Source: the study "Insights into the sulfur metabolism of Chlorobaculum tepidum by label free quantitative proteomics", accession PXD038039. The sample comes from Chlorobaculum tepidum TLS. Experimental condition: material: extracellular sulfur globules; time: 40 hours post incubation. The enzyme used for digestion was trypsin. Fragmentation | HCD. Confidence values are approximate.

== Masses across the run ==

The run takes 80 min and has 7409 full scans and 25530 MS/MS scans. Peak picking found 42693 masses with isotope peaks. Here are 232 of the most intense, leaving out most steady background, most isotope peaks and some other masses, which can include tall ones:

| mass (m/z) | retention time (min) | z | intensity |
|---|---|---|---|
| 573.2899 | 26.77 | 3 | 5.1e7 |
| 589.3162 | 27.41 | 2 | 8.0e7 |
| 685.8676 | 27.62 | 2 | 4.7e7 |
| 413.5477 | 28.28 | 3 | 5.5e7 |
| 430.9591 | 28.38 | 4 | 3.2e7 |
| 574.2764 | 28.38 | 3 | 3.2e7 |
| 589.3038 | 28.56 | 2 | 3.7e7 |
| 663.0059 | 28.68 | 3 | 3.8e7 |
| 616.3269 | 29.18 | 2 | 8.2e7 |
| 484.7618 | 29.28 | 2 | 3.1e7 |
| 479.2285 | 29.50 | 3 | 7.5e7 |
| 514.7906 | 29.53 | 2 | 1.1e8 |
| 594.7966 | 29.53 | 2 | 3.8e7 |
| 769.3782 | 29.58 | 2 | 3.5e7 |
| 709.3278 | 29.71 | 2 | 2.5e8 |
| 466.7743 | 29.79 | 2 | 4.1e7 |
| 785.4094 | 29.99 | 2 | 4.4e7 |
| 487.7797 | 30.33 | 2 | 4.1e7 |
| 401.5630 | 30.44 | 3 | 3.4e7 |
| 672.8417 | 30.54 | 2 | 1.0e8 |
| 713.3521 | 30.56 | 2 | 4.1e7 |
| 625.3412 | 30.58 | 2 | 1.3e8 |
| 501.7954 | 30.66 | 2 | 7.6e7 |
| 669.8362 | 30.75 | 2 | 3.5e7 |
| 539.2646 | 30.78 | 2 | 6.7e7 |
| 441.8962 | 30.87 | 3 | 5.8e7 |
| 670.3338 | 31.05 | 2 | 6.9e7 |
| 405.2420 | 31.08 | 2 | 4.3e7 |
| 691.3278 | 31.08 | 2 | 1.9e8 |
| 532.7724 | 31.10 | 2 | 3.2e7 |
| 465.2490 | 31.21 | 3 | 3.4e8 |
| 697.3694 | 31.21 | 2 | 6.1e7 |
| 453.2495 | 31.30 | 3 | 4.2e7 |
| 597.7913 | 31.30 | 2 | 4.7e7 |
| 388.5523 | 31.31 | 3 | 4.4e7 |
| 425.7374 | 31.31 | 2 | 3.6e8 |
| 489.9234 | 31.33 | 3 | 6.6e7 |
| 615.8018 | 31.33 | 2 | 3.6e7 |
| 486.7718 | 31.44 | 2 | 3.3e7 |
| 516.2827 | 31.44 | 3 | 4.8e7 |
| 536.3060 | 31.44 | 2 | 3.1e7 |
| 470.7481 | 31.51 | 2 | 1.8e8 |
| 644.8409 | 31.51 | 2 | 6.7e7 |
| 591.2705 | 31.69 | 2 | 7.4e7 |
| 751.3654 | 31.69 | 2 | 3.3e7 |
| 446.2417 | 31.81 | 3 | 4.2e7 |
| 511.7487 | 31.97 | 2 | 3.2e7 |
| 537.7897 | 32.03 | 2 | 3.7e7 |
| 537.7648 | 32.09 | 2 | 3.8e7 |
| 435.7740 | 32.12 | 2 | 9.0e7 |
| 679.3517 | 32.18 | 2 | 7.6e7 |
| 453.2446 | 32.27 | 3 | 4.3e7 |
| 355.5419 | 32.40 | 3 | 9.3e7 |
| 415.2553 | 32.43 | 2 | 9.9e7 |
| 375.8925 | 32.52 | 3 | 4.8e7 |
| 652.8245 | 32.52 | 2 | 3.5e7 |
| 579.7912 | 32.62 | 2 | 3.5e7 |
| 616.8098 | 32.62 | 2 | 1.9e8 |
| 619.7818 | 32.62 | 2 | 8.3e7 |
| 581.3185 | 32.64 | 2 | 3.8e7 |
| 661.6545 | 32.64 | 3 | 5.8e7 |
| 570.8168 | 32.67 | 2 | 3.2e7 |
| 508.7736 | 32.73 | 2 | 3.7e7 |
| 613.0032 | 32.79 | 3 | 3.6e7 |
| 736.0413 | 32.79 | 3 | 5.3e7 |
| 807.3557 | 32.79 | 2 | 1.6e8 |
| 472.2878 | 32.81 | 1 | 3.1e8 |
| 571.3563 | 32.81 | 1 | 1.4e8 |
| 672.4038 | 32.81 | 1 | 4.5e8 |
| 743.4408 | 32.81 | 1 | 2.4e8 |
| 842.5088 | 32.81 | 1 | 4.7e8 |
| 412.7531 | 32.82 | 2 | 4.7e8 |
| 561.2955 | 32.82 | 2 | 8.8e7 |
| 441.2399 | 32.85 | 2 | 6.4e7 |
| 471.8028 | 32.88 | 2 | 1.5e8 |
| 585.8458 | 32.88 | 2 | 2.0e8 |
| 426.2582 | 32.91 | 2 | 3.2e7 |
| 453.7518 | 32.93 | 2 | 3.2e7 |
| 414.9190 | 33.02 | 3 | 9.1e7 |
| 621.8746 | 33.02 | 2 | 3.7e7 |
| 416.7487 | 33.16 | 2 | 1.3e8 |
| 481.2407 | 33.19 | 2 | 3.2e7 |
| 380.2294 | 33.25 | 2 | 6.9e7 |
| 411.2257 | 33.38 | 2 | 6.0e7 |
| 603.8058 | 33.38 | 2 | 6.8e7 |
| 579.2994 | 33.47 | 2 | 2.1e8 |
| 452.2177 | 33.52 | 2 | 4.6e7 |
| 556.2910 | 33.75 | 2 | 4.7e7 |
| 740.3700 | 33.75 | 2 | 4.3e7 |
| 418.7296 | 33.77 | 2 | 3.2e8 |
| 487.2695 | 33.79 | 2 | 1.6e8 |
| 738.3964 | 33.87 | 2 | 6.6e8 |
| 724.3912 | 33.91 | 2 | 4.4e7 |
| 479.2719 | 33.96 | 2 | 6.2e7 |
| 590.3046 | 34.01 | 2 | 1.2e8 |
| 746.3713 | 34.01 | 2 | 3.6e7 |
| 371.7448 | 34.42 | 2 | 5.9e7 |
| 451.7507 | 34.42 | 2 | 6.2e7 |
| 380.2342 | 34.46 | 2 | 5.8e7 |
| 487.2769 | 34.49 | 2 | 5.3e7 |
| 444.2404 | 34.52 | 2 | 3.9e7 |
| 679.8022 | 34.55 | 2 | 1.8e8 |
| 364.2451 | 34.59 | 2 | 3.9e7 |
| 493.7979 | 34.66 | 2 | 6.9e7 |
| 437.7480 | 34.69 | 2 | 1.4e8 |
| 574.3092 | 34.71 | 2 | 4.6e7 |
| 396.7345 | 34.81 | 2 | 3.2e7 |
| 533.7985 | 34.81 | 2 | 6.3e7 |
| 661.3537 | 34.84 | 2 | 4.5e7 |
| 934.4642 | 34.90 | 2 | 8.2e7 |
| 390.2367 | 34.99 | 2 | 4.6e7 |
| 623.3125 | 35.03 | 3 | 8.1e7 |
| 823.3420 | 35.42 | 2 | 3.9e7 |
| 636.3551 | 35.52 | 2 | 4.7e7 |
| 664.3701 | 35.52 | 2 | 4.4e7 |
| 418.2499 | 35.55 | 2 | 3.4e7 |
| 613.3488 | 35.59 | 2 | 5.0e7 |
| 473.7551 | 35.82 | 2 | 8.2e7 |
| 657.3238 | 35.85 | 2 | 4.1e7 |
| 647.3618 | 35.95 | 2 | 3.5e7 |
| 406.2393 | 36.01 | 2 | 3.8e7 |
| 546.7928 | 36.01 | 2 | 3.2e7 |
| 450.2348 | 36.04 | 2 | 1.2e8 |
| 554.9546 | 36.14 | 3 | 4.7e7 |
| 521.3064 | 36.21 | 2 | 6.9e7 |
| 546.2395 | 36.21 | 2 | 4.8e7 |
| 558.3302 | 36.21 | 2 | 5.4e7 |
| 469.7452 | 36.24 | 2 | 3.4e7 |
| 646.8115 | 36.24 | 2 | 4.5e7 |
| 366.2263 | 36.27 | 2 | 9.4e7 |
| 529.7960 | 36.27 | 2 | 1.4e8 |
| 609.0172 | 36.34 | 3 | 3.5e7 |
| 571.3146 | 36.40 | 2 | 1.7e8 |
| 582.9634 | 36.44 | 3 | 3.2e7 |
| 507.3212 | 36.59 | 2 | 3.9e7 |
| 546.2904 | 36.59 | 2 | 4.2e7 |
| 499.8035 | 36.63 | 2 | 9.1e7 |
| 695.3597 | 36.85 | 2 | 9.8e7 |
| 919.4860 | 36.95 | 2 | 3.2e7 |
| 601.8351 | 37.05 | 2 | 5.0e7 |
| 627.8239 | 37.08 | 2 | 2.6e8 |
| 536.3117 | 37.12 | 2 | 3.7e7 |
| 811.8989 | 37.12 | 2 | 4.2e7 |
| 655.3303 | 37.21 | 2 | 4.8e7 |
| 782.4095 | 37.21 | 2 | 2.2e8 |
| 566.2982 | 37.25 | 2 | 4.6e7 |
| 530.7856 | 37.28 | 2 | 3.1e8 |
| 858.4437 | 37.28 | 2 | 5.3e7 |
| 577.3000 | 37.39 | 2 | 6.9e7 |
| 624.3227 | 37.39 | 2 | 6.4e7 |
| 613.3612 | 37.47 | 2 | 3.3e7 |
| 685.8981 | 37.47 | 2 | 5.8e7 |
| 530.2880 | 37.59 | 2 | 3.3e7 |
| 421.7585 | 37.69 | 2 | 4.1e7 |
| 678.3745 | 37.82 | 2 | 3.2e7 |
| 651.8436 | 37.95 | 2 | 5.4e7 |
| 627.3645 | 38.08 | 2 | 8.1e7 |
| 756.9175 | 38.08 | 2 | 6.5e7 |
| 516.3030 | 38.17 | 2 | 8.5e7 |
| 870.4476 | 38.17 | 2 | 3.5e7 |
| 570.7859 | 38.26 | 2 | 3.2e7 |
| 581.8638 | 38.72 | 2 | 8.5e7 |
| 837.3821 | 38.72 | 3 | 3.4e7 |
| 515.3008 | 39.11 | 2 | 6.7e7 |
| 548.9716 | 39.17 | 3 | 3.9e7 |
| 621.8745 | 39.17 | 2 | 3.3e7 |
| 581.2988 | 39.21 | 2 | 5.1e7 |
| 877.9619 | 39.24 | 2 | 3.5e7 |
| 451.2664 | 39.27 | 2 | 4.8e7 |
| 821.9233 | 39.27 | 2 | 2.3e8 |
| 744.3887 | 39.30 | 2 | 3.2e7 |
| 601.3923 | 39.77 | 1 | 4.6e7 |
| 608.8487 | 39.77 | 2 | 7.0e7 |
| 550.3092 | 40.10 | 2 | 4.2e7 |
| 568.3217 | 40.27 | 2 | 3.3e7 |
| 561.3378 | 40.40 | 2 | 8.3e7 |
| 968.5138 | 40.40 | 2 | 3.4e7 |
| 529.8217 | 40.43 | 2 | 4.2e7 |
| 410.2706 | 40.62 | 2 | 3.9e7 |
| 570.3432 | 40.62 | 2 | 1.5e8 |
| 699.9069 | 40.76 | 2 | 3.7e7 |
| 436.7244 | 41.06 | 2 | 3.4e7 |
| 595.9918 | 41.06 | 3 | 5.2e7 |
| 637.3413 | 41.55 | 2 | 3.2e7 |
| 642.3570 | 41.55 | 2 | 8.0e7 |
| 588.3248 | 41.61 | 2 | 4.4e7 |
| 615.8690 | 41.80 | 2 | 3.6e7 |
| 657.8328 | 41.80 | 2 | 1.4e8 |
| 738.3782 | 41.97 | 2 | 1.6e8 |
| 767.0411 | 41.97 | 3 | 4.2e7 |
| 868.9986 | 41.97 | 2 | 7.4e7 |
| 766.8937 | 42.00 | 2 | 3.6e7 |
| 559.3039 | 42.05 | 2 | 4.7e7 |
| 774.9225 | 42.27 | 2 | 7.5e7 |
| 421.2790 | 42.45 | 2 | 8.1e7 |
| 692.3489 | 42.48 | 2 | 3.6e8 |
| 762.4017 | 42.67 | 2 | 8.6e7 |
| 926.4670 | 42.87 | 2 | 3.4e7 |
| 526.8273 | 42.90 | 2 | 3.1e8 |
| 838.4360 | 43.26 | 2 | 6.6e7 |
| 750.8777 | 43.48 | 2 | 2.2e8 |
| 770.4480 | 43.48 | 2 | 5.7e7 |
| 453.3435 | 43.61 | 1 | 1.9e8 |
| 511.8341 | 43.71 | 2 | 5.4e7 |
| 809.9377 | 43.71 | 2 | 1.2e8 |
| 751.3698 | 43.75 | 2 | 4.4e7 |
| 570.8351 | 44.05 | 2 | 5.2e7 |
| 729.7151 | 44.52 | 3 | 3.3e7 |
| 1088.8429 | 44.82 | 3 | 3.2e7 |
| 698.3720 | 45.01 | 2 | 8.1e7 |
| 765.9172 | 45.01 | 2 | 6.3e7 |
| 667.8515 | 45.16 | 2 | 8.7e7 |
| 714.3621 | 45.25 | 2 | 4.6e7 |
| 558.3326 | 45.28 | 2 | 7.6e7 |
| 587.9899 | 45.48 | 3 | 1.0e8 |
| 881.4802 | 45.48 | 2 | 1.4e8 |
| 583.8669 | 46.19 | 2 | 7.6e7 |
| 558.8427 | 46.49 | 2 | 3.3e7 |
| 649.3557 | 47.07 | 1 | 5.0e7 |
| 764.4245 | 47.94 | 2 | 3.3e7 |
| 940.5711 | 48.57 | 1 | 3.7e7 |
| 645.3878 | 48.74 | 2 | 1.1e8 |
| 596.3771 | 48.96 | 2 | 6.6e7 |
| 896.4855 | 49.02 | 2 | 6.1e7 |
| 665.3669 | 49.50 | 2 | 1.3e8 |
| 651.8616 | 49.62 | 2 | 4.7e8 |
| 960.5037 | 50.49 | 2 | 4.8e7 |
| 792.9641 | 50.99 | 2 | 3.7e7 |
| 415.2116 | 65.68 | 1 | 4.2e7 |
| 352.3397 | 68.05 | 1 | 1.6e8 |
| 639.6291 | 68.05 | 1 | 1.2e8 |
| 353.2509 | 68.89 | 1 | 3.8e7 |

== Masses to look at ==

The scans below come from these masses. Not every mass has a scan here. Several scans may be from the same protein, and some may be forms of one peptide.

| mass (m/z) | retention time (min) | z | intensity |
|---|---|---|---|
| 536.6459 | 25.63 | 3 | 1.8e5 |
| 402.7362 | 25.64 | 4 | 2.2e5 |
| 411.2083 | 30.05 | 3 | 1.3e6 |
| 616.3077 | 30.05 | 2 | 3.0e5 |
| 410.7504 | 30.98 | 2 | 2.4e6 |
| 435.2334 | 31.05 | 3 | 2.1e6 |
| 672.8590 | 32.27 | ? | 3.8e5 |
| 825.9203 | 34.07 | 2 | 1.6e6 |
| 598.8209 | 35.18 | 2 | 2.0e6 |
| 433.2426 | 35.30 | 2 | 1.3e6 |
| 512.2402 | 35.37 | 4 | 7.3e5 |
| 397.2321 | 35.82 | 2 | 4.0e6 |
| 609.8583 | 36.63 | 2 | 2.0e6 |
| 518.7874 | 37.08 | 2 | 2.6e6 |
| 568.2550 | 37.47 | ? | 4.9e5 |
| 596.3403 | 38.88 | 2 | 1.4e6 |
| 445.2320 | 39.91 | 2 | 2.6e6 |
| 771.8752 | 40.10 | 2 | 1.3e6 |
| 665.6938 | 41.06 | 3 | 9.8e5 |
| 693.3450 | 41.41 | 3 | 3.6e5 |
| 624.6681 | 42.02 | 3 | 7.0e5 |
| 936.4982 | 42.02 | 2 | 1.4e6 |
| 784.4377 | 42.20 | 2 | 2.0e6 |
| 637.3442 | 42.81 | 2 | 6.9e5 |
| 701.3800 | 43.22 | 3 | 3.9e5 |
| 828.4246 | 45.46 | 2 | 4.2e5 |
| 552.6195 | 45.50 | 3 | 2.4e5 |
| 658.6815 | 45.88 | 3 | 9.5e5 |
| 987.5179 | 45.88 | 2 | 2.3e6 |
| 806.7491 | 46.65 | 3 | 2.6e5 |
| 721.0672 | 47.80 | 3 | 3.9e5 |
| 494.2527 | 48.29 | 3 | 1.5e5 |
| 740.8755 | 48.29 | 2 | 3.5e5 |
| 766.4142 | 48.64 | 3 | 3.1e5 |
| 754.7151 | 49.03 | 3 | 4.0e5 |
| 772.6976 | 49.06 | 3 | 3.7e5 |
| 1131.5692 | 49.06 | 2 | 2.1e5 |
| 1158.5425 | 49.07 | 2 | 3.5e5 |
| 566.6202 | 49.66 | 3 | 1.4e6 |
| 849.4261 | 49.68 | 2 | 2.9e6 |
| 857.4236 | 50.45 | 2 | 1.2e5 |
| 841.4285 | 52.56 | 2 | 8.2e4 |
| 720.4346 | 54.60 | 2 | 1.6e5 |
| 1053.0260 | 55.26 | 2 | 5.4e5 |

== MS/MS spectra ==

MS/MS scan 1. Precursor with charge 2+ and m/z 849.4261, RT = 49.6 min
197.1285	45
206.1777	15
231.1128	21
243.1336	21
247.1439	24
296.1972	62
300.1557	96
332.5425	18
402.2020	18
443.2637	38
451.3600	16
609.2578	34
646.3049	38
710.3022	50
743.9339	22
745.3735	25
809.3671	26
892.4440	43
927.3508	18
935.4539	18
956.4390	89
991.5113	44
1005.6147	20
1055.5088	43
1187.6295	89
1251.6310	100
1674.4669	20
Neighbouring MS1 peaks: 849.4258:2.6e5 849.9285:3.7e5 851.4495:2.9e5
Possible identities:
- GLEFPVVFVTGM[Oxidation]EEK | 0.99
Matched peaks: int. PV (197.1285); int. LE (243.1336); int. VF (247.1439); int. PVV (296.1972); b3+ (300.1557); int. FPVV (443.2637); y5+ (609.2578); y6-CH4SO+ (646.3049); y6+ (710.3022); y7-CH4SO+ (745.3735); y7+ (809.3671); y8-CH4SO+ (892.4440); y8+ (956.4390); y9-CH4SO+ (991.5113); y9+ (1055.5088); y11-CH4SO+ (1187.6295); y11+ (1251.6310)

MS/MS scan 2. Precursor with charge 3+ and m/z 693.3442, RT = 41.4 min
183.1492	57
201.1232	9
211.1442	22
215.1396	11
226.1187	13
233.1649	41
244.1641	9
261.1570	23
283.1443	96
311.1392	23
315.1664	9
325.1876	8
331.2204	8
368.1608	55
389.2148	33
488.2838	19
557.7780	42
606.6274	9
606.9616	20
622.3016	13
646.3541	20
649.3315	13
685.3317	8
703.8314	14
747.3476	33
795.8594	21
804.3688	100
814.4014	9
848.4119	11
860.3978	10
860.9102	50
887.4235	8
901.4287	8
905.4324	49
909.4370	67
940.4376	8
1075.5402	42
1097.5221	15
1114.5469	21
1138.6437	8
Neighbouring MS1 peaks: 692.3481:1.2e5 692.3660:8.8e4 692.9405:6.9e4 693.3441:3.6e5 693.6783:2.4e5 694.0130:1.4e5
Possible identities:
- LFPLNSYEPGELEEERR | 0.99
Matched peaks: int. PL-CO (183.1492); int. PL (211.1442); a2+ (233.1649); b2+ (261.1570); int. LNS (315.1664); int. PLN (325.1876); y2+ (331.2204); y9++ (557.7780); y15+++ (606.6274); y15+++ 13C (606.9616); y10++ (622.3016); y11++ (703.8314); y12++ (747.3476); y13-NH3++ (795.8594); y13++ (804.3688); y6-NH3+ (814.4014); y14++ (860.9102); y15++ (909.4370); y9-NH3+ (1097.5221); y9+ (1114.5469)

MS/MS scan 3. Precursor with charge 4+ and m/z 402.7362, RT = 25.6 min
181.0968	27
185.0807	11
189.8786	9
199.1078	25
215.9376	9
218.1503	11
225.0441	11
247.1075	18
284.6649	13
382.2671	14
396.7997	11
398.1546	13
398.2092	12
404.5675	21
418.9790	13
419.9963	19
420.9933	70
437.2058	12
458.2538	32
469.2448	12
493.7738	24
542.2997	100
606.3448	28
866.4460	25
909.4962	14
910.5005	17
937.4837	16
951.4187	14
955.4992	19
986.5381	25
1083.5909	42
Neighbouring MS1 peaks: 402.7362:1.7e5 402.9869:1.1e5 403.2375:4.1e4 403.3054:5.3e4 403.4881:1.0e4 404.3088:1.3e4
Possible identities:
- VPTVKPAGSARPTGAAK | 0.90
Matched peaks: int. PT-H2O (181.0968); int. PT (199.1078); y2+ (218.1503); y13+++ (404.5675); y10++ (458.2538); y11++ (493.7738); y12++ (542.2997); y13++ (606.3448); y11+ (986.5381); y12+ (1083.5909)

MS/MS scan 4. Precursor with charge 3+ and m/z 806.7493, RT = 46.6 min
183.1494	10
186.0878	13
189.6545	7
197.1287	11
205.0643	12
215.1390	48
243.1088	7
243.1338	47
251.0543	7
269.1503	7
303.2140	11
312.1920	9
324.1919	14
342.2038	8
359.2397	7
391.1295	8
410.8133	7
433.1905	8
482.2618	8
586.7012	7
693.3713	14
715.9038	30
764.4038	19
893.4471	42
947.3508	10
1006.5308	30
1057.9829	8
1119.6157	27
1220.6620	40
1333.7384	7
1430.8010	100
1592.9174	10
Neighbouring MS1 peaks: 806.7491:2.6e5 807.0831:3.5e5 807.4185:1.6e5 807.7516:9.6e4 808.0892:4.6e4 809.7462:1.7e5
Possible identities:
- ELVANAGM[Oxidation]GEPITLIEAFNEKR | 0.99
Matched peaks: int. AN (186.0878); int. GM[Oxidation] (205.0643); a2+ (215.1390); int. NAG (243.1088); b2+ (243.1338); y2+ (303.2140); int. PIT (312.1920); b3-H2O+ (324.1919); b3+ (342.2038); int. GM[Oxidation]GE (391.1295); y5+ (693.3713); y12++ (715.9038); y6+ (764.4038); y7+ (893.4471); y8+ (1006.5308); y9+ (1119.6157); y10+ (1220.6620); y11+ (1333.7384); y12+ (1430.8010)

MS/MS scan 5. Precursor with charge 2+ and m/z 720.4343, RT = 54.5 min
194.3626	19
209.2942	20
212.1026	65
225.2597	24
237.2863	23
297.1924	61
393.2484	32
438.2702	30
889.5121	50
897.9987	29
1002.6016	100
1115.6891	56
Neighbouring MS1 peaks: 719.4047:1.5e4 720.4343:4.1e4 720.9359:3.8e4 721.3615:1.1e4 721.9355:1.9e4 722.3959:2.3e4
Possible identities:
- GPGLIILIPYIDR | 0.90
Matched peaks: b3+ (212.1026); b5+ (438.2702); y7+ (889.5121); y8+ (1002.6016); y9+ (1115.6891)

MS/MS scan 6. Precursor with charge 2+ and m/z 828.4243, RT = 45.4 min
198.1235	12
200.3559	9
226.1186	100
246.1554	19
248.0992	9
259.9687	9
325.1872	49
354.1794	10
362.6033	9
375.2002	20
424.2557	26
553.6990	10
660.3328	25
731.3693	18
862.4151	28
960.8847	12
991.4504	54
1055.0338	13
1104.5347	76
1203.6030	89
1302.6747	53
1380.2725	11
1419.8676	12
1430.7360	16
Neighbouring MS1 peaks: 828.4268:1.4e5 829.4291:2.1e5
Possible identities:
- GAPQVVIEMAGLDEAR | 0.99
Matched peaks: a3+ (198.1235); b3+ (226.1186); y2+ (246.1554); int. PQV (325.1872); b4+ (354.1794); y3+ (375.2002); int. PQVV (424.2557); y6+ (660.3328); y7+ (731.3693); y8+ (862.4151); y9+ (991.4504); y10+ (1104.5347); y11+ (1203.6030); y12+ (1302.6747); y13+ (1430.7360)

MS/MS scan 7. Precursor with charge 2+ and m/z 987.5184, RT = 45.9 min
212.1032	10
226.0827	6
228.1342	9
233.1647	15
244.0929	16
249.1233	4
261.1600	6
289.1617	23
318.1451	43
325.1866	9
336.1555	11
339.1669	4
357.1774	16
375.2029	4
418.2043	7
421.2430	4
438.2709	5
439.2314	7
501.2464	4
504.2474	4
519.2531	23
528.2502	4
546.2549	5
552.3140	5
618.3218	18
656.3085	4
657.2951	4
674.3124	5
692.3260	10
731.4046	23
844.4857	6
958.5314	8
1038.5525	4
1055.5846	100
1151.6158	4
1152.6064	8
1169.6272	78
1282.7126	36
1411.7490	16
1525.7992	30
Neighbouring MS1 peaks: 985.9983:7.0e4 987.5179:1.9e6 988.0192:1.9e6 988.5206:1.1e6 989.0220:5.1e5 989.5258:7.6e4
Possible identities:
- STFINEINPNIIVTEGGR | 0.99
Matched peaks: int. NP (212.1032); int. NE-H2O (226.0827); int. IN (228.1342); int. FI-CO (233.1647); int. NE (244.0929); int. TF (249.1233); int. FI (261.1600); y3+ (289.1617); b3-H2O+ (318.1451); int. INP (325.1866); b3+ (336.1555); int. INE-H2O (339.1669); int. INE (357.1774); int. FIN (375.2029); y4+ (418.2043); int. PNII (438.2709); int. INPN (439.2314); y5-H2O+ (501.2464); int. FINE (504.2474); y5+ (519.2531); b5-NH3+ (546.2549); y6+ (618.3218); b6-H2O+ (674.3124); b6+ (692.3260); y7+ (731.4046); y8+ (844.4857); y9+ (958.5314); y10-NH3+ (1038.5525); y10+ (1055.5846); y11-H2O+ (1151.6158); y11-NH3+ (1152.6064); y11+ (1169.6272); y12+ (1282.7126); y13+ (1411.7490); y14+ (1525.7992)

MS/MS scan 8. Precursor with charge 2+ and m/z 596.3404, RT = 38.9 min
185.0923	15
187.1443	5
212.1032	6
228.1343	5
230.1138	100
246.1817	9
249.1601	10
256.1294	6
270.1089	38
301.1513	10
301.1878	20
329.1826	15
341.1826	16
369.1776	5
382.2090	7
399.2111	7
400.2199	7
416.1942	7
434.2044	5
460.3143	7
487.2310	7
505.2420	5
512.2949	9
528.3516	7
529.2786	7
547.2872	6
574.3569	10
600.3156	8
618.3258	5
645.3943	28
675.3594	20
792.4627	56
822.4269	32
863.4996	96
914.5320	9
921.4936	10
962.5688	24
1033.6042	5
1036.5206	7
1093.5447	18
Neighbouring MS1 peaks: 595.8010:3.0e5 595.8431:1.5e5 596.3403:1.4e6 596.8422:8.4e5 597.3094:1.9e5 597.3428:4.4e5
Possible identities:
- TGAVAFANTIVK | 0.99
Matched peaks: b3-H2O+ (212.1032); int. GAV (228.1343); b3+ (230.1138); y2+ (246.1817); a4+ (301.1878); b4+ (329.1826); b5-H2O+ (382.2090); b5+ (400.2199); int. FANT (434.2044); y4+ (460.3143); b6-H2O+ (529.2786); b6+ (547.2872); y5+ (574.3569); b7-H2O+ (600.3156); b7+ (618.3258); y6+ (645.3943); y7+ (792.4627); y8+ (863.4996); y9+ (962.5688); y10+ (1033.6042)

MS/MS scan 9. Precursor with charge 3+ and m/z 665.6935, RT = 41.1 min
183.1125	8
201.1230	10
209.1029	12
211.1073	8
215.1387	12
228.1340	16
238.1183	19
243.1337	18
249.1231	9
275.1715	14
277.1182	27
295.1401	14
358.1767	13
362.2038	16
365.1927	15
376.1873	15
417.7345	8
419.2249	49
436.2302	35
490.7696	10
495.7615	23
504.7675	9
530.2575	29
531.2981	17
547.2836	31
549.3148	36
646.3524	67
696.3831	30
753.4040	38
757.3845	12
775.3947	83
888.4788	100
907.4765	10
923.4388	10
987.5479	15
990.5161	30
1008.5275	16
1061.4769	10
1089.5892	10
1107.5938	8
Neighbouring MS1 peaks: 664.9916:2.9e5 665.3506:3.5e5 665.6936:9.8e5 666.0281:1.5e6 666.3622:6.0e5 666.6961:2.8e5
Possible identities:
- VQHAIFGPGTVLEVQGSGAK | 0.99
Matched peaks: y2-NH3+ (201.1230); int. HA (209.1029); b2-NH3+ (211.1073); int. LE-CO (215.1387); b2+ (228.1340); int. LE (243.1337); y3+ (275.1715); y4+ (362.2038); b3+ (365.1927); y5+ (419.2249); b4+ (436.2302); b10-H2O++ (495.7615); b10++ (504.7675); y6-NH3+ (530.2575); y6+ (547.2836); b5+ (549.3148); y7+ (646.3524); b6+ (696.3831); b7+ (753.4040); y8-H2O+ (757.3845); y8+ (775.3947); y9+ (888.4788); b9+ (907.4765); y10+ (987.5479); b10-H2O+ (990.5161); b10+ (1008.5275); b11-H2O+ (1089.5892); b11+ (1107.5938)

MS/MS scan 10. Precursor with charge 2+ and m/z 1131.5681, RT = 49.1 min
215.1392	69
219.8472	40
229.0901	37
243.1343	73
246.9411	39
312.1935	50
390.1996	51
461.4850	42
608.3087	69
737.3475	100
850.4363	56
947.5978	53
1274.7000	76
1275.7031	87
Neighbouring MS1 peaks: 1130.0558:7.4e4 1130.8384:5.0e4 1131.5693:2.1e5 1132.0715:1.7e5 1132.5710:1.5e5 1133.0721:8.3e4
Against scan 4, this peptide measures about 156.10 Da lighter. Shared peaks include that scan's b2+. Shifted by that mass: scan 4's y6+ to 608.3087 (y5+ here), y7+ to 737.3475 (y6+ here), y8+ to 850.4363 (y7+ here), y12+ to 1274.7000 (y11+ here).
Possible identities:
- ELVANAGM[Oxidation]GEPITLIEAFNEK | 0.90
Matched peaks: a2+ (215.1392); b2+ (243.1343); int. PIT (312.1935); y3+ (390.1996); y5+ (608.3087); y6+ (737.3475); y7+ (850.4363); y11+ (1274.7000); y11+ 13C (1275.7031)

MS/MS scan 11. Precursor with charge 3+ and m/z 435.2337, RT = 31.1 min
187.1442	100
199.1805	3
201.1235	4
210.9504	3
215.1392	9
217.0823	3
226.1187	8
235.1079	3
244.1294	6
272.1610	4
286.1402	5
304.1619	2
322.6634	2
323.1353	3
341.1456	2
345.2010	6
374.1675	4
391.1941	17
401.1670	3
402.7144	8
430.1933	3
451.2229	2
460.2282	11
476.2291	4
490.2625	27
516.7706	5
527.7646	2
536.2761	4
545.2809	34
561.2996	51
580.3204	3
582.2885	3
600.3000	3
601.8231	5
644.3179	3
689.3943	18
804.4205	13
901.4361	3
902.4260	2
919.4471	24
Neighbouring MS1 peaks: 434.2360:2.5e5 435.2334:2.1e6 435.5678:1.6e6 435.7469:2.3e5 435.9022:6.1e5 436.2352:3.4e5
Possible identities:
- TLGLDDKAVSER | 0.99
Matched peaks: a2+ (187.1442); b2+ (215.1392); int. SE (217.0823); int. DK (244.1294); b3+ (272.1610); int. GLD (286.1402); y2+ (304.1619); y6++ (345.2010); y3-NH3+ (374.1675); y3+ (391.1941); int. GLDD (401.1670); y7++ (402.7144); int. DDKA (430.1933); y8-H2O++ (451.2229); y8++ (460.2282); y4+ (490.2625); y9++ (516.7706); y10-H2O++ (536.2761); y10++ (545.2809); y5+ (561.2996); y11++ (601.8231); y6+ (689.3943); y7+ (804.4205); y8-H2O+ (901.4361); y8-NH3+ (902.4260); y8+ (919.4471)

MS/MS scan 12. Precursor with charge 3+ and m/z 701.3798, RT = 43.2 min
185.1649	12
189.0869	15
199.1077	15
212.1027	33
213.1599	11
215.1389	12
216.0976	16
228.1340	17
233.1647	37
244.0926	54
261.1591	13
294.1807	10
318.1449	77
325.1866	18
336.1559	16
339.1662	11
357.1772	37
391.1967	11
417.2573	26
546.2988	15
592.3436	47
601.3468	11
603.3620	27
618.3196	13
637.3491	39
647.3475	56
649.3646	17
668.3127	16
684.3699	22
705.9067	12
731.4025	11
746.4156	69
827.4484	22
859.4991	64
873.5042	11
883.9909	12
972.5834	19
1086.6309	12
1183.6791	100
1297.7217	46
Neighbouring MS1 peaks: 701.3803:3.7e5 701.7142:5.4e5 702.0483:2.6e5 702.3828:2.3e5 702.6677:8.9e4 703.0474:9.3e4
Compared with scan 7, this peptide measures about 128.10 Da heavier. Shared peaks include that scan's b3+. Moved by the same mass: scan 7's y3+ to 417.2573 (y4+ here), y4+ to 546.2988 (y5+ here), y5+ to 647.3475 (y6+ here), y6+ to 746.4156 (y7+ here), y7+ to 859.4991 (y8+ here).
Possible identities:
- STFINEINPNIIVTEGGRK | 0.99
Matched peaks: int. IV-CO (185.1649); b2+ (189.0869); int. NP (212.1027); int. IV (213.1599); int. NE-CO (216.0976); int. IN (228.1340); int. FI-CO (233.1647); int. NE (244.0926); int. FI (261.1591); b3-H2O+ (318.1449); int. INP (325.1866); b3+ (336.1559); int. INE-H2O (339.1662); int. INE (357.1772); y4+ (417.2573); y5+ (546.2988); y11++ (592.3436); y6+ (647.3475); y12++ (649.3646); y13++ (705.9067); y7+ (746.4156); y15++ (827.4484); y8+ (859.4991); y16++ (883.9909); y9+ (972.5834); y10+ (1086.6309); y11+ (1183.6791); y12+ (1297.7217)

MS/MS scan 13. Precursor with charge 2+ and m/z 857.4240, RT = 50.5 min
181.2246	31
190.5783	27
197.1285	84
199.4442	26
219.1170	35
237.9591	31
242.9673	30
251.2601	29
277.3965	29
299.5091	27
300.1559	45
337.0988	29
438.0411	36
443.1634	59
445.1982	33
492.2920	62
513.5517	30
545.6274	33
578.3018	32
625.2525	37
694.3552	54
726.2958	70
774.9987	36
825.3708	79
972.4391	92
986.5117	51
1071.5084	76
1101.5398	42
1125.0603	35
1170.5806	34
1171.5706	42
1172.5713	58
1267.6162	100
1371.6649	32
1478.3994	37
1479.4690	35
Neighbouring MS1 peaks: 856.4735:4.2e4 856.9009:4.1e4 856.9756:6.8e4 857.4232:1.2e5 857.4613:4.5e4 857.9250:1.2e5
Compared with scan 1, this peptide measures about 16.00 Da heavier. The peaks in common include that scan's b3+. Moved by the same mass: that scan's y5+ to 625.2525, y6+ to 726.2958, y7+ to 825.3708, y8+ to 972.4391, y9+ to 1071.5084.
Possible identities:
- GLEFPVVFVTGM[Dioxidation]EEK | 0.85
Matched peaks: b3+ (300.1559); y5+ (625.2525); y6+ (726.2958); y7+ (825.3708); y8+ (972.4391); y9+ (1071.5084); y10+ (1170.5806); y11+ (1267.6162)

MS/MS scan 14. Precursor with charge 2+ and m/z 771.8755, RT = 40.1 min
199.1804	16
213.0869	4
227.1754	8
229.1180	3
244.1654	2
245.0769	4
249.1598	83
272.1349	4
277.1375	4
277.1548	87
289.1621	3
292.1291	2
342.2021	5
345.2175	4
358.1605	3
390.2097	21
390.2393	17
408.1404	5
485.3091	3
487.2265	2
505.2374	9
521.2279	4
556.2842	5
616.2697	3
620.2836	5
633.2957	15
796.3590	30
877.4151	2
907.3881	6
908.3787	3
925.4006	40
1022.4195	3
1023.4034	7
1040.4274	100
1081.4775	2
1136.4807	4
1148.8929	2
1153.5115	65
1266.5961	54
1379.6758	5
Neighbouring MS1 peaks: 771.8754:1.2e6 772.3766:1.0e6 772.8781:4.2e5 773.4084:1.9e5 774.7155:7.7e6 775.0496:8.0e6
Possible identities:
- YLLIDEYQDTNR | 0.99
Matched peaks: int. LL-CO (199.1804); int. LL (227.1754); int. ID (229.1180); int. DE (245.0769); a2+ (249.1598); y2-NH3+ (272.1349); b2+ (277.1548); y2+ (289.1621); int. YQ (292.1291); int. LID (342.2021); int. IDE (358.1605); y3+ (390.2097); b3+ (390.2393); int. DEY (408.1404); b4-H2O+ (485.3091); y4-H2O+ (487.2265); y4+ (505.2374); int. IDEY (521.2279); y5-NH3+ (616.2697); y5+ (633.2957); y6+ (796.3590); y7-H2O+ (907.3881); y7-NH3+ (908.3787); y7+ (925.4006); y8-H2O+ (1022.4195); y8-NH3+ (1023.4034); y8+ (1040.4274); y9-NH3+ (1136.4807); y9+ (1153.5115); y10+ (1266.5961); y11+ (1379.6758)

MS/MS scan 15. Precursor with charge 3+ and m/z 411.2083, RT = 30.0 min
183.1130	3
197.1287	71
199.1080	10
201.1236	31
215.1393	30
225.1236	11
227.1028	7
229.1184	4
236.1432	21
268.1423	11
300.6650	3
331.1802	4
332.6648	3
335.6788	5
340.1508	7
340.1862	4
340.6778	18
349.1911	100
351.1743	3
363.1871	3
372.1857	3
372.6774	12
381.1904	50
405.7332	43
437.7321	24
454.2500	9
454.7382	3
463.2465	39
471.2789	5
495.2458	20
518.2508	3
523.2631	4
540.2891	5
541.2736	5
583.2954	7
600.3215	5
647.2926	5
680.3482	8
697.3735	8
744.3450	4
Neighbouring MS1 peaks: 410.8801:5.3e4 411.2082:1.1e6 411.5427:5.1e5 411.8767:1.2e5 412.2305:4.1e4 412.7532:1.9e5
Possible identities:
- EIDLPEGM[Oxidation]RR | 0.99
Matched peaks: a2+ (215.1393); b2-H2O+ (225.1236); y4-CH4SO++ (236.1432); y4++ (268.1423); y5-CH4SO++ (300.6650); y5++ (332.6648); b3-H2O+ (340.1508); int. LPE (340.1862); y6-CH4SO++ (349.1911); y6-H2O++ (372.1857); y6-NH3++ (372.6774); y6++ (381.1904); y7-CH4SO++ (405.7332); y7++ (437.7321); y8-CH4SO++ (463.2465); y4-CH4SO+ (471.2789); y8++ (495.2458); y4-NH3+ (518.2508); y5-CH4SO+ (600.3215); y5-NH3+ (647.2926); y6-CH4SO+ (697.3735); y6-NH3+ (744.3450)

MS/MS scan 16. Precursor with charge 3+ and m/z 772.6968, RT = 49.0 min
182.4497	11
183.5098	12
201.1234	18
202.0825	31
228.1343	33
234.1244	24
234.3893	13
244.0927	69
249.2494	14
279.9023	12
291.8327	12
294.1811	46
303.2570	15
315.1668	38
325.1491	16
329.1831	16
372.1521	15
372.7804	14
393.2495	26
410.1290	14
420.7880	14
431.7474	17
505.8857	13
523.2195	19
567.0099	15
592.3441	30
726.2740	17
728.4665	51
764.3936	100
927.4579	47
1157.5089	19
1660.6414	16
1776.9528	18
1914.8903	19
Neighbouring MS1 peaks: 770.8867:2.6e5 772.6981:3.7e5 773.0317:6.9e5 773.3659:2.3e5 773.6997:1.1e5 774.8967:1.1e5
Possible identities:
- GADISNILNFNDDYGDAQVFK | 0.90
Matched peaks: int. IS (201.1234); int. SN (202.0825); int. NI (228.1343); b3+ (244.0927); y2+ (294.1811); int. ISN (315.1668); int. GDAQ (372.1521); y3+ (393.2495); y5+ (592.3441); y7+ (764.3936); y8+ (927.4579); y10+ (1157.5089)

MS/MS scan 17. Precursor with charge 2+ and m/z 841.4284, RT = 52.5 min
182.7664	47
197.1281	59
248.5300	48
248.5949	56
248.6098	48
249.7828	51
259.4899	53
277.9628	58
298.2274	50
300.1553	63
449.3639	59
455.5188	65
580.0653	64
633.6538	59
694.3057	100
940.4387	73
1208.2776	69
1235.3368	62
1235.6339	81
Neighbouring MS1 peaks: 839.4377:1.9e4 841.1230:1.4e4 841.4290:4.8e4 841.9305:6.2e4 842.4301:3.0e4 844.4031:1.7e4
Relative to scan 1, this peptide measures about 16.00 Da lighter. Recurring here: scan 1's b3+. Shifted by that mass: scan 1's y6+ to 694.3057, y8+ to 940.4387, y11+ to 1235.6339.
Possible identities:
- GLEFPVVFVTGMEEK | 0.90
Matched peaks: b3+ (300.1553); y6+ (694.3057); y8+ (940.4387); y11+ (1235.6339)

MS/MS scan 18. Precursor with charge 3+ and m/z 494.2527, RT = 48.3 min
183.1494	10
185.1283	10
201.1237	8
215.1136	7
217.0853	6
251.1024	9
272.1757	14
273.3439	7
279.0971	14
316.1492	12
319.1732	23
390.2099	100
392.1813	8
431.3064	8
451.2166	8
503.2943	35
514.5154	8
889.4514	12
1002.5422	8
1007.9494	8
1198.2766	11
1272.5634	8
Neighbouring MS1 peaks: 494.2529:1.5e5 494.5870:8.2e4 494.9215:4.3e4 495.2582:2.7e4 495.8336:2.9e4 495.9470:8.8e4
Possible identities:
- TVDYIAEWIASGR | 0.99
Matched peaks: int. IA (185.1283); b2+ (201.1237); y2-NH3+ (215.1136); int. DY-CO (251.1024); int. DY (279.0971); b3+ (316.1492); y3+ (319.1732); y4+ (390.2099); int. DYI (392.1813); y5+ (503.2943); y8+ (889.4514); y9+ (1002.5422)

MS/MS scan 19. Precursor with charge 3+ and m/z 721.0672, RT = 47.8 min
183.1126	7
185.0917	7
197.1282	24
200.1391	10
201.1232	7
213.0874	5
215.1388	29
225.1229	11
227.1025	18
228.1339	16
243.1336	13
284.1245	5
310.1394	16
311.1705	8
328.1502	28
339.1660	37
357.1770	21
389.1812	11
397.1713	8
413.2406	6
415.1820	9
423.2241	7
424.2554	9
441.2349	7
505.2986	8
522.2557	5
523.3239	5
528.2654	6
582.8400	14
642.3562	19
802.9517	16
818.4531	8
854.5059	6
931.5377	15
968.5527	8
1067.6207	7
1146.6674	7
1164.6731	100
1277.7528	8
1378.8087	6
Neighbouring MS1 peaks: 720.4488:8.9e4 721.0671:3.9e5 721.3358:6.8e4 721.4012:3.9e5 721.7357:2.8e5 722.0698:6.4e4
Possible identities:
- ELNLSPETLPVNLVHSAISK | 0.99
Matched peaks: int. SP (185.0917); int. PV (197.1282); int. LN-CO (200.1391); y4-NH3++ (201.1232); a2+ (215.1388); b2-H2O+ (225.1229); int. PE (227.1025); int. LN (228.1339); b2+ (243.1336); int. PET-H2O (310.1394); int. PVN (311.1705); int. PET (328.1502); b3-H2O+ (339.1660); b3+ (357.1770); int. SPET (415.1820); int. LPVN (424.2554); int. PETL (441.2349); y5+ (505.2986); int. PVNLV (523.3239); y11++ (582.8400); y6+ (642.3562); y15++ (802.9517); y8+ (854.5059); y9+ (968.5527); y10+ (1067.6207); y11-H2O+ (1146.6674); y11+ (1164.6731); y12+ (1277.7528); y13+ (1378.8087)

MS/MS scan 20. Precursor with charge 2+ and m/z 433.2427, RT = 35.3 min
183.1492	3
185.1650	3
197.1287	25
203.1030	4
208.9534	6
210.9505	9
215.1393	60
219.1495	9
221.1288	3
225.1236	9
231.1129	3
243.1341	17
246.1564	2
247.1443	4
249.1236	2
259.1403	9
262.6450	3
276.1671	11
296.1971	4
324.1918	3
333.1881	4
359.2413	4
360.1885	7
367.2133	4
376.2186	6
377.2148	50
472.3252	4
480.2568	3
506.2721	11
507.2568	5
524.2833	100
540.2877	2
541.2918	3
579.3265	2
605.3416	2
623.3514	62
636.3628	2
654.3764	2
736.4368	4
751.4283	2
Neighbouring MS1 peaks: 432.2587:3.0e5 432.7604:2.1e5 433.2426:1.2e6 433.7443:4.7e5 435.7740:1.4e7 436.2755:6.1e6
Possible identities:
- ELVFTTR | 0.99
Matched peaks: int. TT (203.1030); a2+ (215.1393); int. VF-CO (219.1495); int. FT-CO (221.1288); b2-H2O+ (225.1236); int. FT-H2O (231.1129); b2+ (243.1341); int. VF (247.1443); int. FT (249.1236); y2-NH3+ (259.1403); y4++ (262.6450); y2+ (276.1671); b3-H2O+ (324.1918); y3-NH3+ (360.1885); y3+ (377.2148); y4-H2O+ (506.2721); y4-NH3+ (507.2568); y4+ (524.2833); y5-H2O+ (605.3416); y5+ (623.3514); y6+ (736.4368)

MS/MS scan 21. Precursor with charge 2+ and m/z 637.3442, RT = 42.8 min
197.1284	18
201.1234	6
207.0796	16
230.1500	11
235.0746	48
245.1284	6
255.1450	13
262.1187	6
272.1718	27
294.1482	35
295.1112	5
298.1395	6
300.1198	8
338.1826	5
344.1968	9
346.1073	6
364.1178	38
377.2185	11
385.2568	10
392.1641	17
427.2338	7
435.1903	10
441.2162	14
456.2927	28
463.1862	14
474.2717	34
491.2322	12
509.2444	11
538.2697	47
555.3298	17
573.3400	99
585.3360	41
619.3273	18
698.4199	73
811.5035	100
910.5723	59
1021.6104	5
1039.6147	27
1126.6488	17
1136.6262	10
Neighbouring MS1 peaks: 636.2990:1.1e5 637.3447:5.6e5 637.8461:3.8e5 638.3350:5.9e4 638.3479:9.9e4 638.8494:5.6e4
Possible identities:
- M[Oxidation]SEVLLEALPR | 0.99
Matched peaks: a2+ (207.0796); b2+ (235.0746); y2-NH3+ (255.1450); y2+ (272.1718); b3-CH4SO+ (300.1198); b3-H2O+ (346.1073); b3+ (364.1178); y3+ (385.2568); a4+ (435.1903); y4+ (456.2927); b4+ (463.1862); y5+ (585.3360); y6+ (698.4199); y7+ (811.5035); y8+ (910.5723); y9-H2O+ (1021.6104); y9+ (1039.6147); y10+ (1126.6488)

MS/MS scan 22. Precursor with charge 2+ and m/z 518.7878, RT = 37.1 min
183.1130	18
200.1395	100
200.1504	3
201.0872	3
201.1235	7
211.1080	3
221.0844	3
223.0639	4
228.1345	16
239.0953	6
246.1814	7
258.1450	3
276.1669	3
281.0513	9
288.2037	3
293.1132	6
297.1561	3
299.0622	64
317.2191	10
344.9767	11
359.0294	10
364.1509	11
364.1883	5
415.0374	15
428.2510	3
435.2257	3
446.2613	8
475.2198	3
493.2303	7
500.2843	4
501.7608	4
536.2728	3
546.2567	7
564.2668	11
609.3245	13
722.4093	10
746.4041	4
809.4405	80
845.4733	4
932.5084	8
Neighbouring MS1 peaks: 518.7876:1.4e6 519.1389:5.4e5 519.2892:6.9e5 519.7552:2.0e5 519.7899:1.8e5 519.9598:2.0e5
Possible identities:
- NISLYEAVK | 0.99
Matched peaks: int. IS-H2O (183.1130); a2+ (200.1395); int. EA (201.0872); int. IS (201.1235); b2-NH3+ (211.1080); b2+ (228.1345); y2+ (246.1814); int. YE (293.1132); b3-H2O+ (297.1561); y3+ (317.2191); int. YEA (364.1509); int. SLY (364.1883); b4+ (428.2510); y4+ (446.2613); int. SLYE (493.2303); y5+ (609.3245); y6+ (722.4093); y7+ (809.4405)

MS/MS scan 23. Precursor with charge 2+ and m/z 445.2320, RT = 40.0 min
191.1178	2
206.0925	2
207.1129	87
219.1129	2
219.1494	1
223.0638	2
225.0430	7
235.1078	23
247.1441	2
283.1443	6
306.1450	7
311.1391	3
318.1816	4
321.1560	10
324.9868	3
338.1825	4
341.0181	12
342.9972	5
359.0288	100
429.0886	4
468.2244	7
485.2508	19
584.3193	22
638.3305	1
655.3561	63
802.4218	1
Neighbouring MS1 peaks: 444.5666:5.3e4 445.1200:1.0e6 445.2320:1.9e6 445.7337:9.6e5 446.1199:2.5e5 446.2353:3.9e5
Possible identities:
- SFAVFYR | 0.99
Matched peaks: int. FA-CO (191.1178); a2+ (207.1129); int. FA (219.1129); int. VF-CO (219.1494); b2+ (235.1078); int. VF (247.1441); int. FY-CO (283.1443); b3+ (306.1450); int. FY (311.1391); int. FAV (318.1816); y2-NH3+ (321.1560); y2+ (338.1825); y3-NH3+ (468.2244); y3+ (485.2508); y4+ (584.3193); y5-NH3+ (638.3305); y5+ (655.3561); y6+ (802.4218)

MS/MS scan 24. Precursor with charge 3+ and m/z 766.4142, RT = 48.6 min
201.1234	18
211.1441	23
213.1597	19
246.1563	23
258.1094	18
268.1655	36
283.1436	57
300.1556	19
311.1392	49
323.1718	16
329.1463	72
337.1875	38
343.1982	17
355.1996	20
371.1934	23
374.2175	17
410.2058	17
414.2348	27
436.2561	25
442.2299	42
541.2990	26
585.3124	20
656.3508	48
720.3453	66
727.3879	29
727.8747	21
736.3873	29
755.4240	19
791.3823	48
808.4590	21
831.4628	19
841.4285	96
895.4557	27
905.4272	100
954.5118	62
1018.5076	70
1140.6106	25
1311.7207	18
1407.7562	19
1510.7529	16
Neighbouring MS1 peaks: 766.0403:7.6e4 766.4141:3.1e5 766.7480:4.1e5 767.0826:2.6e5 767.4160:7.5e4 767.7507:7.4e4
Possible identities:
- AAADIVLTAPGLSVINAAM[Oxidation]QQAR | 0.99
Matched peaks: int. LS (201.1234); int. IV (213.1597); y2+ (246.1563); int. AAD (258.1094); int. PGL (268.1655); int. ADI (300.1556); b4+ (329.1463); int. PGLS (355.1996); int. AADI (371.1934); y3+ (374.2175); a5+ (414.2348); b5+ (442.2299); b6+ (541.2990); y5-CH4SO+ (585.3124); y6-CH4SO+ (656.3508); y6+ (720.3453); y14-H2O++ (727.3879); y14-NH3++ (727.8747); y14++ (736.3873); b8+ (755.4240); y7+ (791.3823); b9-H2O+ (808.4590); y8-CH4SO+ (841.4285); y8+ (905.4272); y9-CH4SO+ (954.5118); y9+ (1018.5076); y11-CH4SO+ (1140.6106)

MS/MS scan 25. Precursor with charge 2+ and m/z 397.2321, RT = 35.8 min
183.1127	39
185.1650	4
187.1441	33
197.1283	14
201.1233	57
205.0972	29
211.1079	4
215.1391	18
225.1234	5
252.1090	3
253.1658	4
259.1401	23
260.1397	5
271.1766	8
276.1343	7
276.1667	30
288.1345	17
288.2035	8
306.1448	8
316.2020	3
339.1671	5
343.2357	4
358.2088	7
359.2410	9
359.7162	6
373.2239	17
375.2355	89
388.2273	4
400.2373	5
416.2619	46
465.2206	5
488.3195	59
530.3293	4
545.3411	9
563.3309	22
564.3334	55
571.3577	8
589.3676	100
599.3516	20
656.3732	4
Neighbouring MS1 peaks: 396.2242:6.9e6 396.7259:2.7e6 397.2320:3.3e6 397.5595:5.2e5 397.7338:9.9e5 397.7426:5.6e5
Possible identities:
- GFTLVTR | 0.95
Matched peaks: int. VT-H2O (183.1127); int. TL-CO (187.1441); int. TL-H2O (197.1283); int. VT (201.1233); b2+ (205.0972); int. TL (215.1391); y2-NH3+ (259.1401); y2+ (276.1667); b3-H2O+ (288.1345); b3+ (306.1448); y3-NH3+ (358.2088); y6-H2O++ (359.7162); y3+ (375.2355); precursor-H2O++ (388.2273); y4+ (488.3195); y5-H2O+ (571.3577); y5+ (589.3676)

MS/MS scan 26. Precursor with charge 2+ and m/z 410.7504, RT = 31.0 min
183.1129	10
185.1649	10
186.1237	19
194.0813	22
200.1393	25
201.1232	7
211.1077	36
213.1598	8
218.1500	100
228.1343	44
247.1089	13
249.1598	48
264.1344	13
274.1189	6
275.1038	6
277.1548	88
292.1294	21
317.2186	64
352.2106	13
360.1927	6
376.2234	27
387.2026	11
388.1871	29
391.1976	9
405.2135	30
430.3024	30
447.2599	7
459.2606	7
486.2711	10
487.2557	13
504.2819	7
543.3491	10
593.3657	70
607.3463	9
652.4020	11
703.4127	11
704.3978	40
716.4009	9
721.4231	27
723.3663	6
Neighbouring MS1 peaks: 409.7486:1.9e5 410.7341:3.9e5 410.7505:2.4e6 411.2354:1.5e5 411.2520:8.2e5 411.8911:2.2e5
Possible identities:
- VQYLVAK | 0.99
Matched peaks: int. LV-CO (185.1649); a2+ (200.1393); y2-NH3+ (201.1232); b2-NH3+ (211.1077); int. LV (213.1598); y2+ (218.1500); b2+ (228.1343); int. YL-CO (249.1598); int. QY-CO (264.1344); int. YL (277.1548); int. QY (292.1294); y3+ (317.2186); int. YLV (376.2234); b3+ (391.1976); int. QYL (405.2135); y4+ (430.3024); int. YLVA (447.2599); b4-H2O+ (486.2711); b4-NH3+ (487.2557); b4+ (504.2819); y5+ (593.3657); y6-NH3+ (704.3978); y6+ (721.4231)

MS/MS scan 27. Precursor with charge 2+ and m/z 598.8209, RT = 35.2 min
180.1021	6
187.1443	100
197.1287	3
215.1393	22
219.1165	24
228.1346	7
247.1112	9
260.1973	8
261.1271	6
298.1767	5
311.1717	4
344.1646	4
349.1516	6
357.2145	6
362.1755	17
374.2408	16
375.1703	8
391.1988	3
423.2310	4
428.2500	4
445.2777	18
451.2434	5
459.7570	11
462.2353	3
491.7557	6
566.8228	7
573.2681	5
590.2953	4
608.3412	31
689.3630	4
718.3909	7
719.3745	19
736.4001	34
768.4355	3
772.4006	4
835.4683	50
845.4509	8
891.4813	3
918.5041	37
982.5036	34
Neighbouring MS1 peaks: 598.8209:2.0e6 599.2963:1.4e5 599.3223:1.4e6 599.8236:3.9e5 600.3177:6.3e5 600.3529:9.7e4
Possible identities:
- TLM[Oxidation]VQYANLK | 0.99
Matched peaks: a2+ (187.1443); b2-H2O+ (197.1287); b2+ (215.1393); int. M[Oxidation]V-CO (219.1165); int. VQ (228.1346); int. M[Oxidation]V (247.1112); y2+ (260.1973); int. LM[Oxidation] (261.1271); b3-CH4SO+ (298.1767); b3-H2O+ (344.1646); int. YAN (349.1516); y3-NH3+ (357.2145); b3+ (362.1755); y3+ (374.2408); int. M[Oxidation]VQ (375.1703); int. VQY (391.1988); y4-NH3+ (428.2500); y4+ (445.2777); y8-CH4SO++ (459.7570); int. VQYA (462.2353); y8++ (491.7557); precursor-CH4SO++ (566.8228); y5+ (608.3412); y6-NH3+ (719.3745); y6+ (736.4001); y7+ (835.4683); y8-CH4SO+ (918.5041); y8+ (982.5036)

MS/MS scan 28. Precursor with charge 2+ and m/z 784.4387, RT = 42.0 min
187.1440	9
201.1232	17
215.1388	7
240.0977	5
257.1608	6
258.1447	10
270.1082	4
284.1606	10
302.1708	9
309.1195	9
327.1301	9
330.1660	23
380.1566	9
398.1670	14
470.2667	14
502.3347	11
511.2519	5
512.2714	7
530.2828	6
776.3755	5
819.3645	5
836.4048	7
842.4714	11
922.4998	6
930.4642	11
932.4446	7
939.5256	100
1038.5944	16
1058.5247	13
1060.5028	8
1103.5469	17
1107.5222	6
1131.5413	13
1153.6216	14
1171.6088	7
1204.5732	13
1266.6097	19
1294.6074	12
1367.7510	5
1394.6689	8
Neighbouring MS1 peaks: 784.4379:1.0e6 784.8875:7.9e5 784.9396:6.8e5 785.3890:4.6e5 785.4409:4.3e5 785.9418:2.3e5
Possible identities:
- TVTLDVPPQDIITR | 0.99
Matched peaks: int. TL-CO (187.1440); b2+ (201.1232); int. TL (215.1388); b3-H2O+ (284.1606); b3+ (302.1708); int. TLD (330.1660); y8++ (470.2667); y4+ (502.3347); b5-H2O+ (512.2714); b5+ (530.2828); y7+ (842.4714); y8-NH3+ (922.4998); y8+ (939.5256); y9+ (1038.5944); y10+ (1153.6216); y12+ (1367.7510)

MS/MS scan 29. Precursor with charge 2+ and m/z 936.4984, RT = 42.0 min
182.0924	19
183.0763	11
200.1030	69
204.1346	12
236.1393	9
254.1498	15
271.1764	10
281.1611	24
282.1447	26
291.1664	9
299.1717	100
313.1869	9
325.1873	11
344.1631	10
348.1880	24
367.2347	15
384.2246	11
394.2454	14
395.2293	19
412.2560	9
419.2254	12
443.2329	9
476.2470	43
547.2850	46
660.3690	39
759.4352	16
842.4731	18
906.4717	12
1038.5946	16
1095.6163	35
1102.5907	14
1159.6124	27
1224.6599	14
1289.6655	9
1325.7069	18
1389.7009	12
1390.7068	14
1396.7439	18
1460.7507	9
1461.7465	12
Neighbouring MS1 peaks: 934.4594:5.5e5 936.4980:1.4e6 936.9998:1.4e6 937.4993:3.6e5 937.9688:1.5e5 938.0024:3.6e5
Possible identities:
- QAVLATEGPVM[Oxidation]VLAGAGSGK | 0.99
Matched peaks: b2-H2O+ (182.0924); b2-NH3+ (183.0763); b2+ (200.1030); y2+ (204.1346); int. GPV (254.1498); a3+ (271.1764); b3-H2O+ (281.1611); b3-NH3+ (282.1447); y3+ (291.1664); b3+ (299.1717); int. LAGA (313.1869); int. PVM[Oxidation] (344.1631); y4+ (348.1880); b4-H2O+ (394.2454); b4-NH3+ (395.2293); b4+ (412.2560); y5+ (419.2254); int. PVM[Oxidation]V (443.2329); y6+ (476.2470); y7+ (547.2850); y8+ (660.3690); y9+ (759.4352); y10-CH4SO+ (842.4731); y10+ (906.4717); y12-CH4SO+ (1038.5946); y13-CH4SO+ (1095.6163); y12+ (1102.5907); y13+ (1159.6124); y14-CH4SO+ (1224.6599); b13+ (1325.7069); y15+ (1389.7009); y15+ 13C (1390.7068); b14+ (1396.7439); y16+ (1460.7507); y16+ 13C (1461.7465)

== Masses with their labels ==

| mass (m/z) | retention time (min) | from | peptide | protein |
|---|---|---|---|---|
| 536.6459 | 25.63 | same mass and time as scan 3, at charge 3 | VPTVKPAGSARPTGAAK | uvrD |
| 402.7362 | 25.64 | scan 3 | VPTVKPAGSARPTGAAK | uvrD |
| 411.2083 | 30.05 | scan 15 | EIDLPEGM[Oxidation]RR | Protein QmcA (Q8KE93) |
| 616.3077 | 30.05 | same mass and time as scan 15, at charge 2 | EIDLPEGM[Oxidation]RR | Protein QmcA (Q8KE93) |
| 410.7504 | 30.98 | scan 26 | VQYLVAK | uvrD |
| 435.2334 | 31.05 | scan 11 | TLGLDDKAVSER | Proton transporting ATPase, E1-E2 family (Q8KBU9) |
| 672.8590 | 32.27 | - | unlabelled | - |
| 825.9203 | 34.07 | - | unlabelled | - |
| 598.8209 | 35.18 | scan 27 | TLM[Oxidation]VQYANLK | uvrD |
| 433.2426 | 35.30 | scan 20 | ELVFTTR | Cytosolic long-chain acyl-CoA thioester hydrolase family protein (Q8KEE5) |
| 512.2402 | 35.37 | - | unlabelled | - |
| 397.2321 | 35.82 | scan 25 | GFTLVTR | Glycosyltransferase (Q8KFI2) |
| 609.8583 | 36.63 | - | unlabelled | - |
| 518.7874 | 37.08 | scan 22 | NISLYEAVK | uvrD |
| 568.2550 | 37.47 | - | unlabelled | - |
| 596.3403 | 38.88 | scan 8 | TGAVAFANTIVK | Proton transporting ATPase, E1-E2 family (Q8KBU9) |
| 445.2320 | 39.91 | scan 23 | SFAVFYR | uvrD |
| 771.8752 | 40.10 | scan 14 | YLLIDEYQDTNR | uvrD |
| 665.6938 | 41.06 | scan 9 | VQHAIFGPGTVLEVQGSGAK | uvrD |
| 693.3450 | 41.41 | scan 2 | LFPLNSYEPGELEEERR | uvrD |
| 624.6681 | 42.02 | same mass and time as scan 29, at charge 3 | QAVLATEGPVM[Oxidation]VLAGAGSGK | uvrD |
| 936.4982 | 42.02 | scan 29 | QAVLATEGPVM[Oxidation]VLAGAGSGK | uvrD |
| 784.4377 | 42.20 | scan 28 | TVTLDVPPQDIITR | Protein QmcA (Q8KE93) |
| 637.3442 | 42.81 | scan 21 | M[Oxidation]SEVLLEALPR | gpsA |
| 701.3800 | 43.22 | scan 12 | STFINEINPNIIVTEGGRK | uvrD |
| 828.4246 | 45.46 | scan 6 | GAPQVVIEMAGLDEAR | Proton transporting ATPase, E1-E2 family (Q8KBU9) |
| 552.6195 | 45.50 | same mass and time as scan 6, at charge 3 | GAPQVVIEMAGLDEAR | Proton transporting ATPase, E1-E2 family (Q8KBU9) |
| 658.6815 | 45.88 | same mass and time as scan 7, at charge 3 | STFINEINPNIIVTEGGR | uvrD |
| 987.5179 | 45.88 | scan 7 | STFINEINPNIIVTEGGR | uvrD |
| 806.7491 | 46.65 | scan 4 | ELVANAGM[Oxidation]GEPITLIEAFNEKR | uvrD |
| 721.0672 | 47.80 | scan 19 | ELNLSPETLPVNLVHSAISK | uvrD |
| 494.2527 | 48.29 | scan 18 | TVDYIAEWIASGR | Glycosyltransferase (Q8KFI2) |
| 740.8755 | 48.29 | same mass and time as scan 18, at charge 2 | TVDYIAEWIASGR | Glycosyltransferase (Q8KFI2) |
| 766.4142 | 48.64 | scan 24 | AAADIVLTAPGLSVINAAM[Oxidation]QQAR | Proton transporting ATPase, E1-E2 family (Q8KBU9) |
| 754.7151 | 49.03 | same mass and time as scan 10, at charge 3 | ELVANAGM[Oxidation]GEPITLIEAFNEK | uvrD |
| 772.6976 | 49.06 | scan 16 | GADISNILNFNDDYGDAQVFK | uvrD |
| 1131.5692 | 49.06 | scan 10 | ELVANAGM[Oxidation]GEPITLIEAFNEK | uvrD |
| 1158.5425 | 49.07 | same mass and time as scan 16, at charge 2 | GADISNILNFNDDYGDAQVFK | uvrD |
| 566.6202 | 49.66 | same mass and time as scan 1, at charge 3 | GLEFPVVFVTGM[Oxidation]EEK | uvrD |
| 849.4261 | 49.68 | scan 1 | GLEFPVVFVTGM[Oxidation]EEK | uvrD |
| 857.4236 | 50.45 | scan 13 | GLEFPVVFVTGM[Dioxidation]EEK | uvrD |
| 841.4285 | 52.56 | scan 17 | GLEFPVVFVTGMEEK | uvrD |
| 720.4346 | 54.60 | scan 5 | GPGLIILIPYIDR | Protein QmcA (Q8KE93) |
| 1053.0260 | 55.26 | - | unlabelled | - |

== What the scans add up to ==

- Scans 1, 2, 3, 4, 7, 9, 10, 12, 13, 14, 16, 17, 19, 22, 23, 26, 27 and 29: 16 peptides of DNA 3'-5' helicase (uvrD, Q8KFI3). These scans cover residues 25-44, 139-158, 227-245, 269-289, 318-339, 361-367, 446-454, 573-604, 637-655, 690-706, 715-734 and 748-757 of its 759 residues.
- Scans 5, 15 and 28: 3 peptides of Protein QmcA (CT0796, Q8KE93). These scans cover residues 43-55, 63-76 and 161-170 of its 249 residues.
- Scans 6, 8, 11 and 24: 4 peptides of Proton transporting ATPase, E1-E2 family (CT1683, Q8KBU9). These scans cover residues 28-39, 183-194, 414-429 and 646-668 of its 869 residues.
- Scans 18 and 25: 2 peptides of Glycosyltransferase (CT0344, Q8KFI2). These scans cover residues 137-143 and 394-406 of its 428 residues.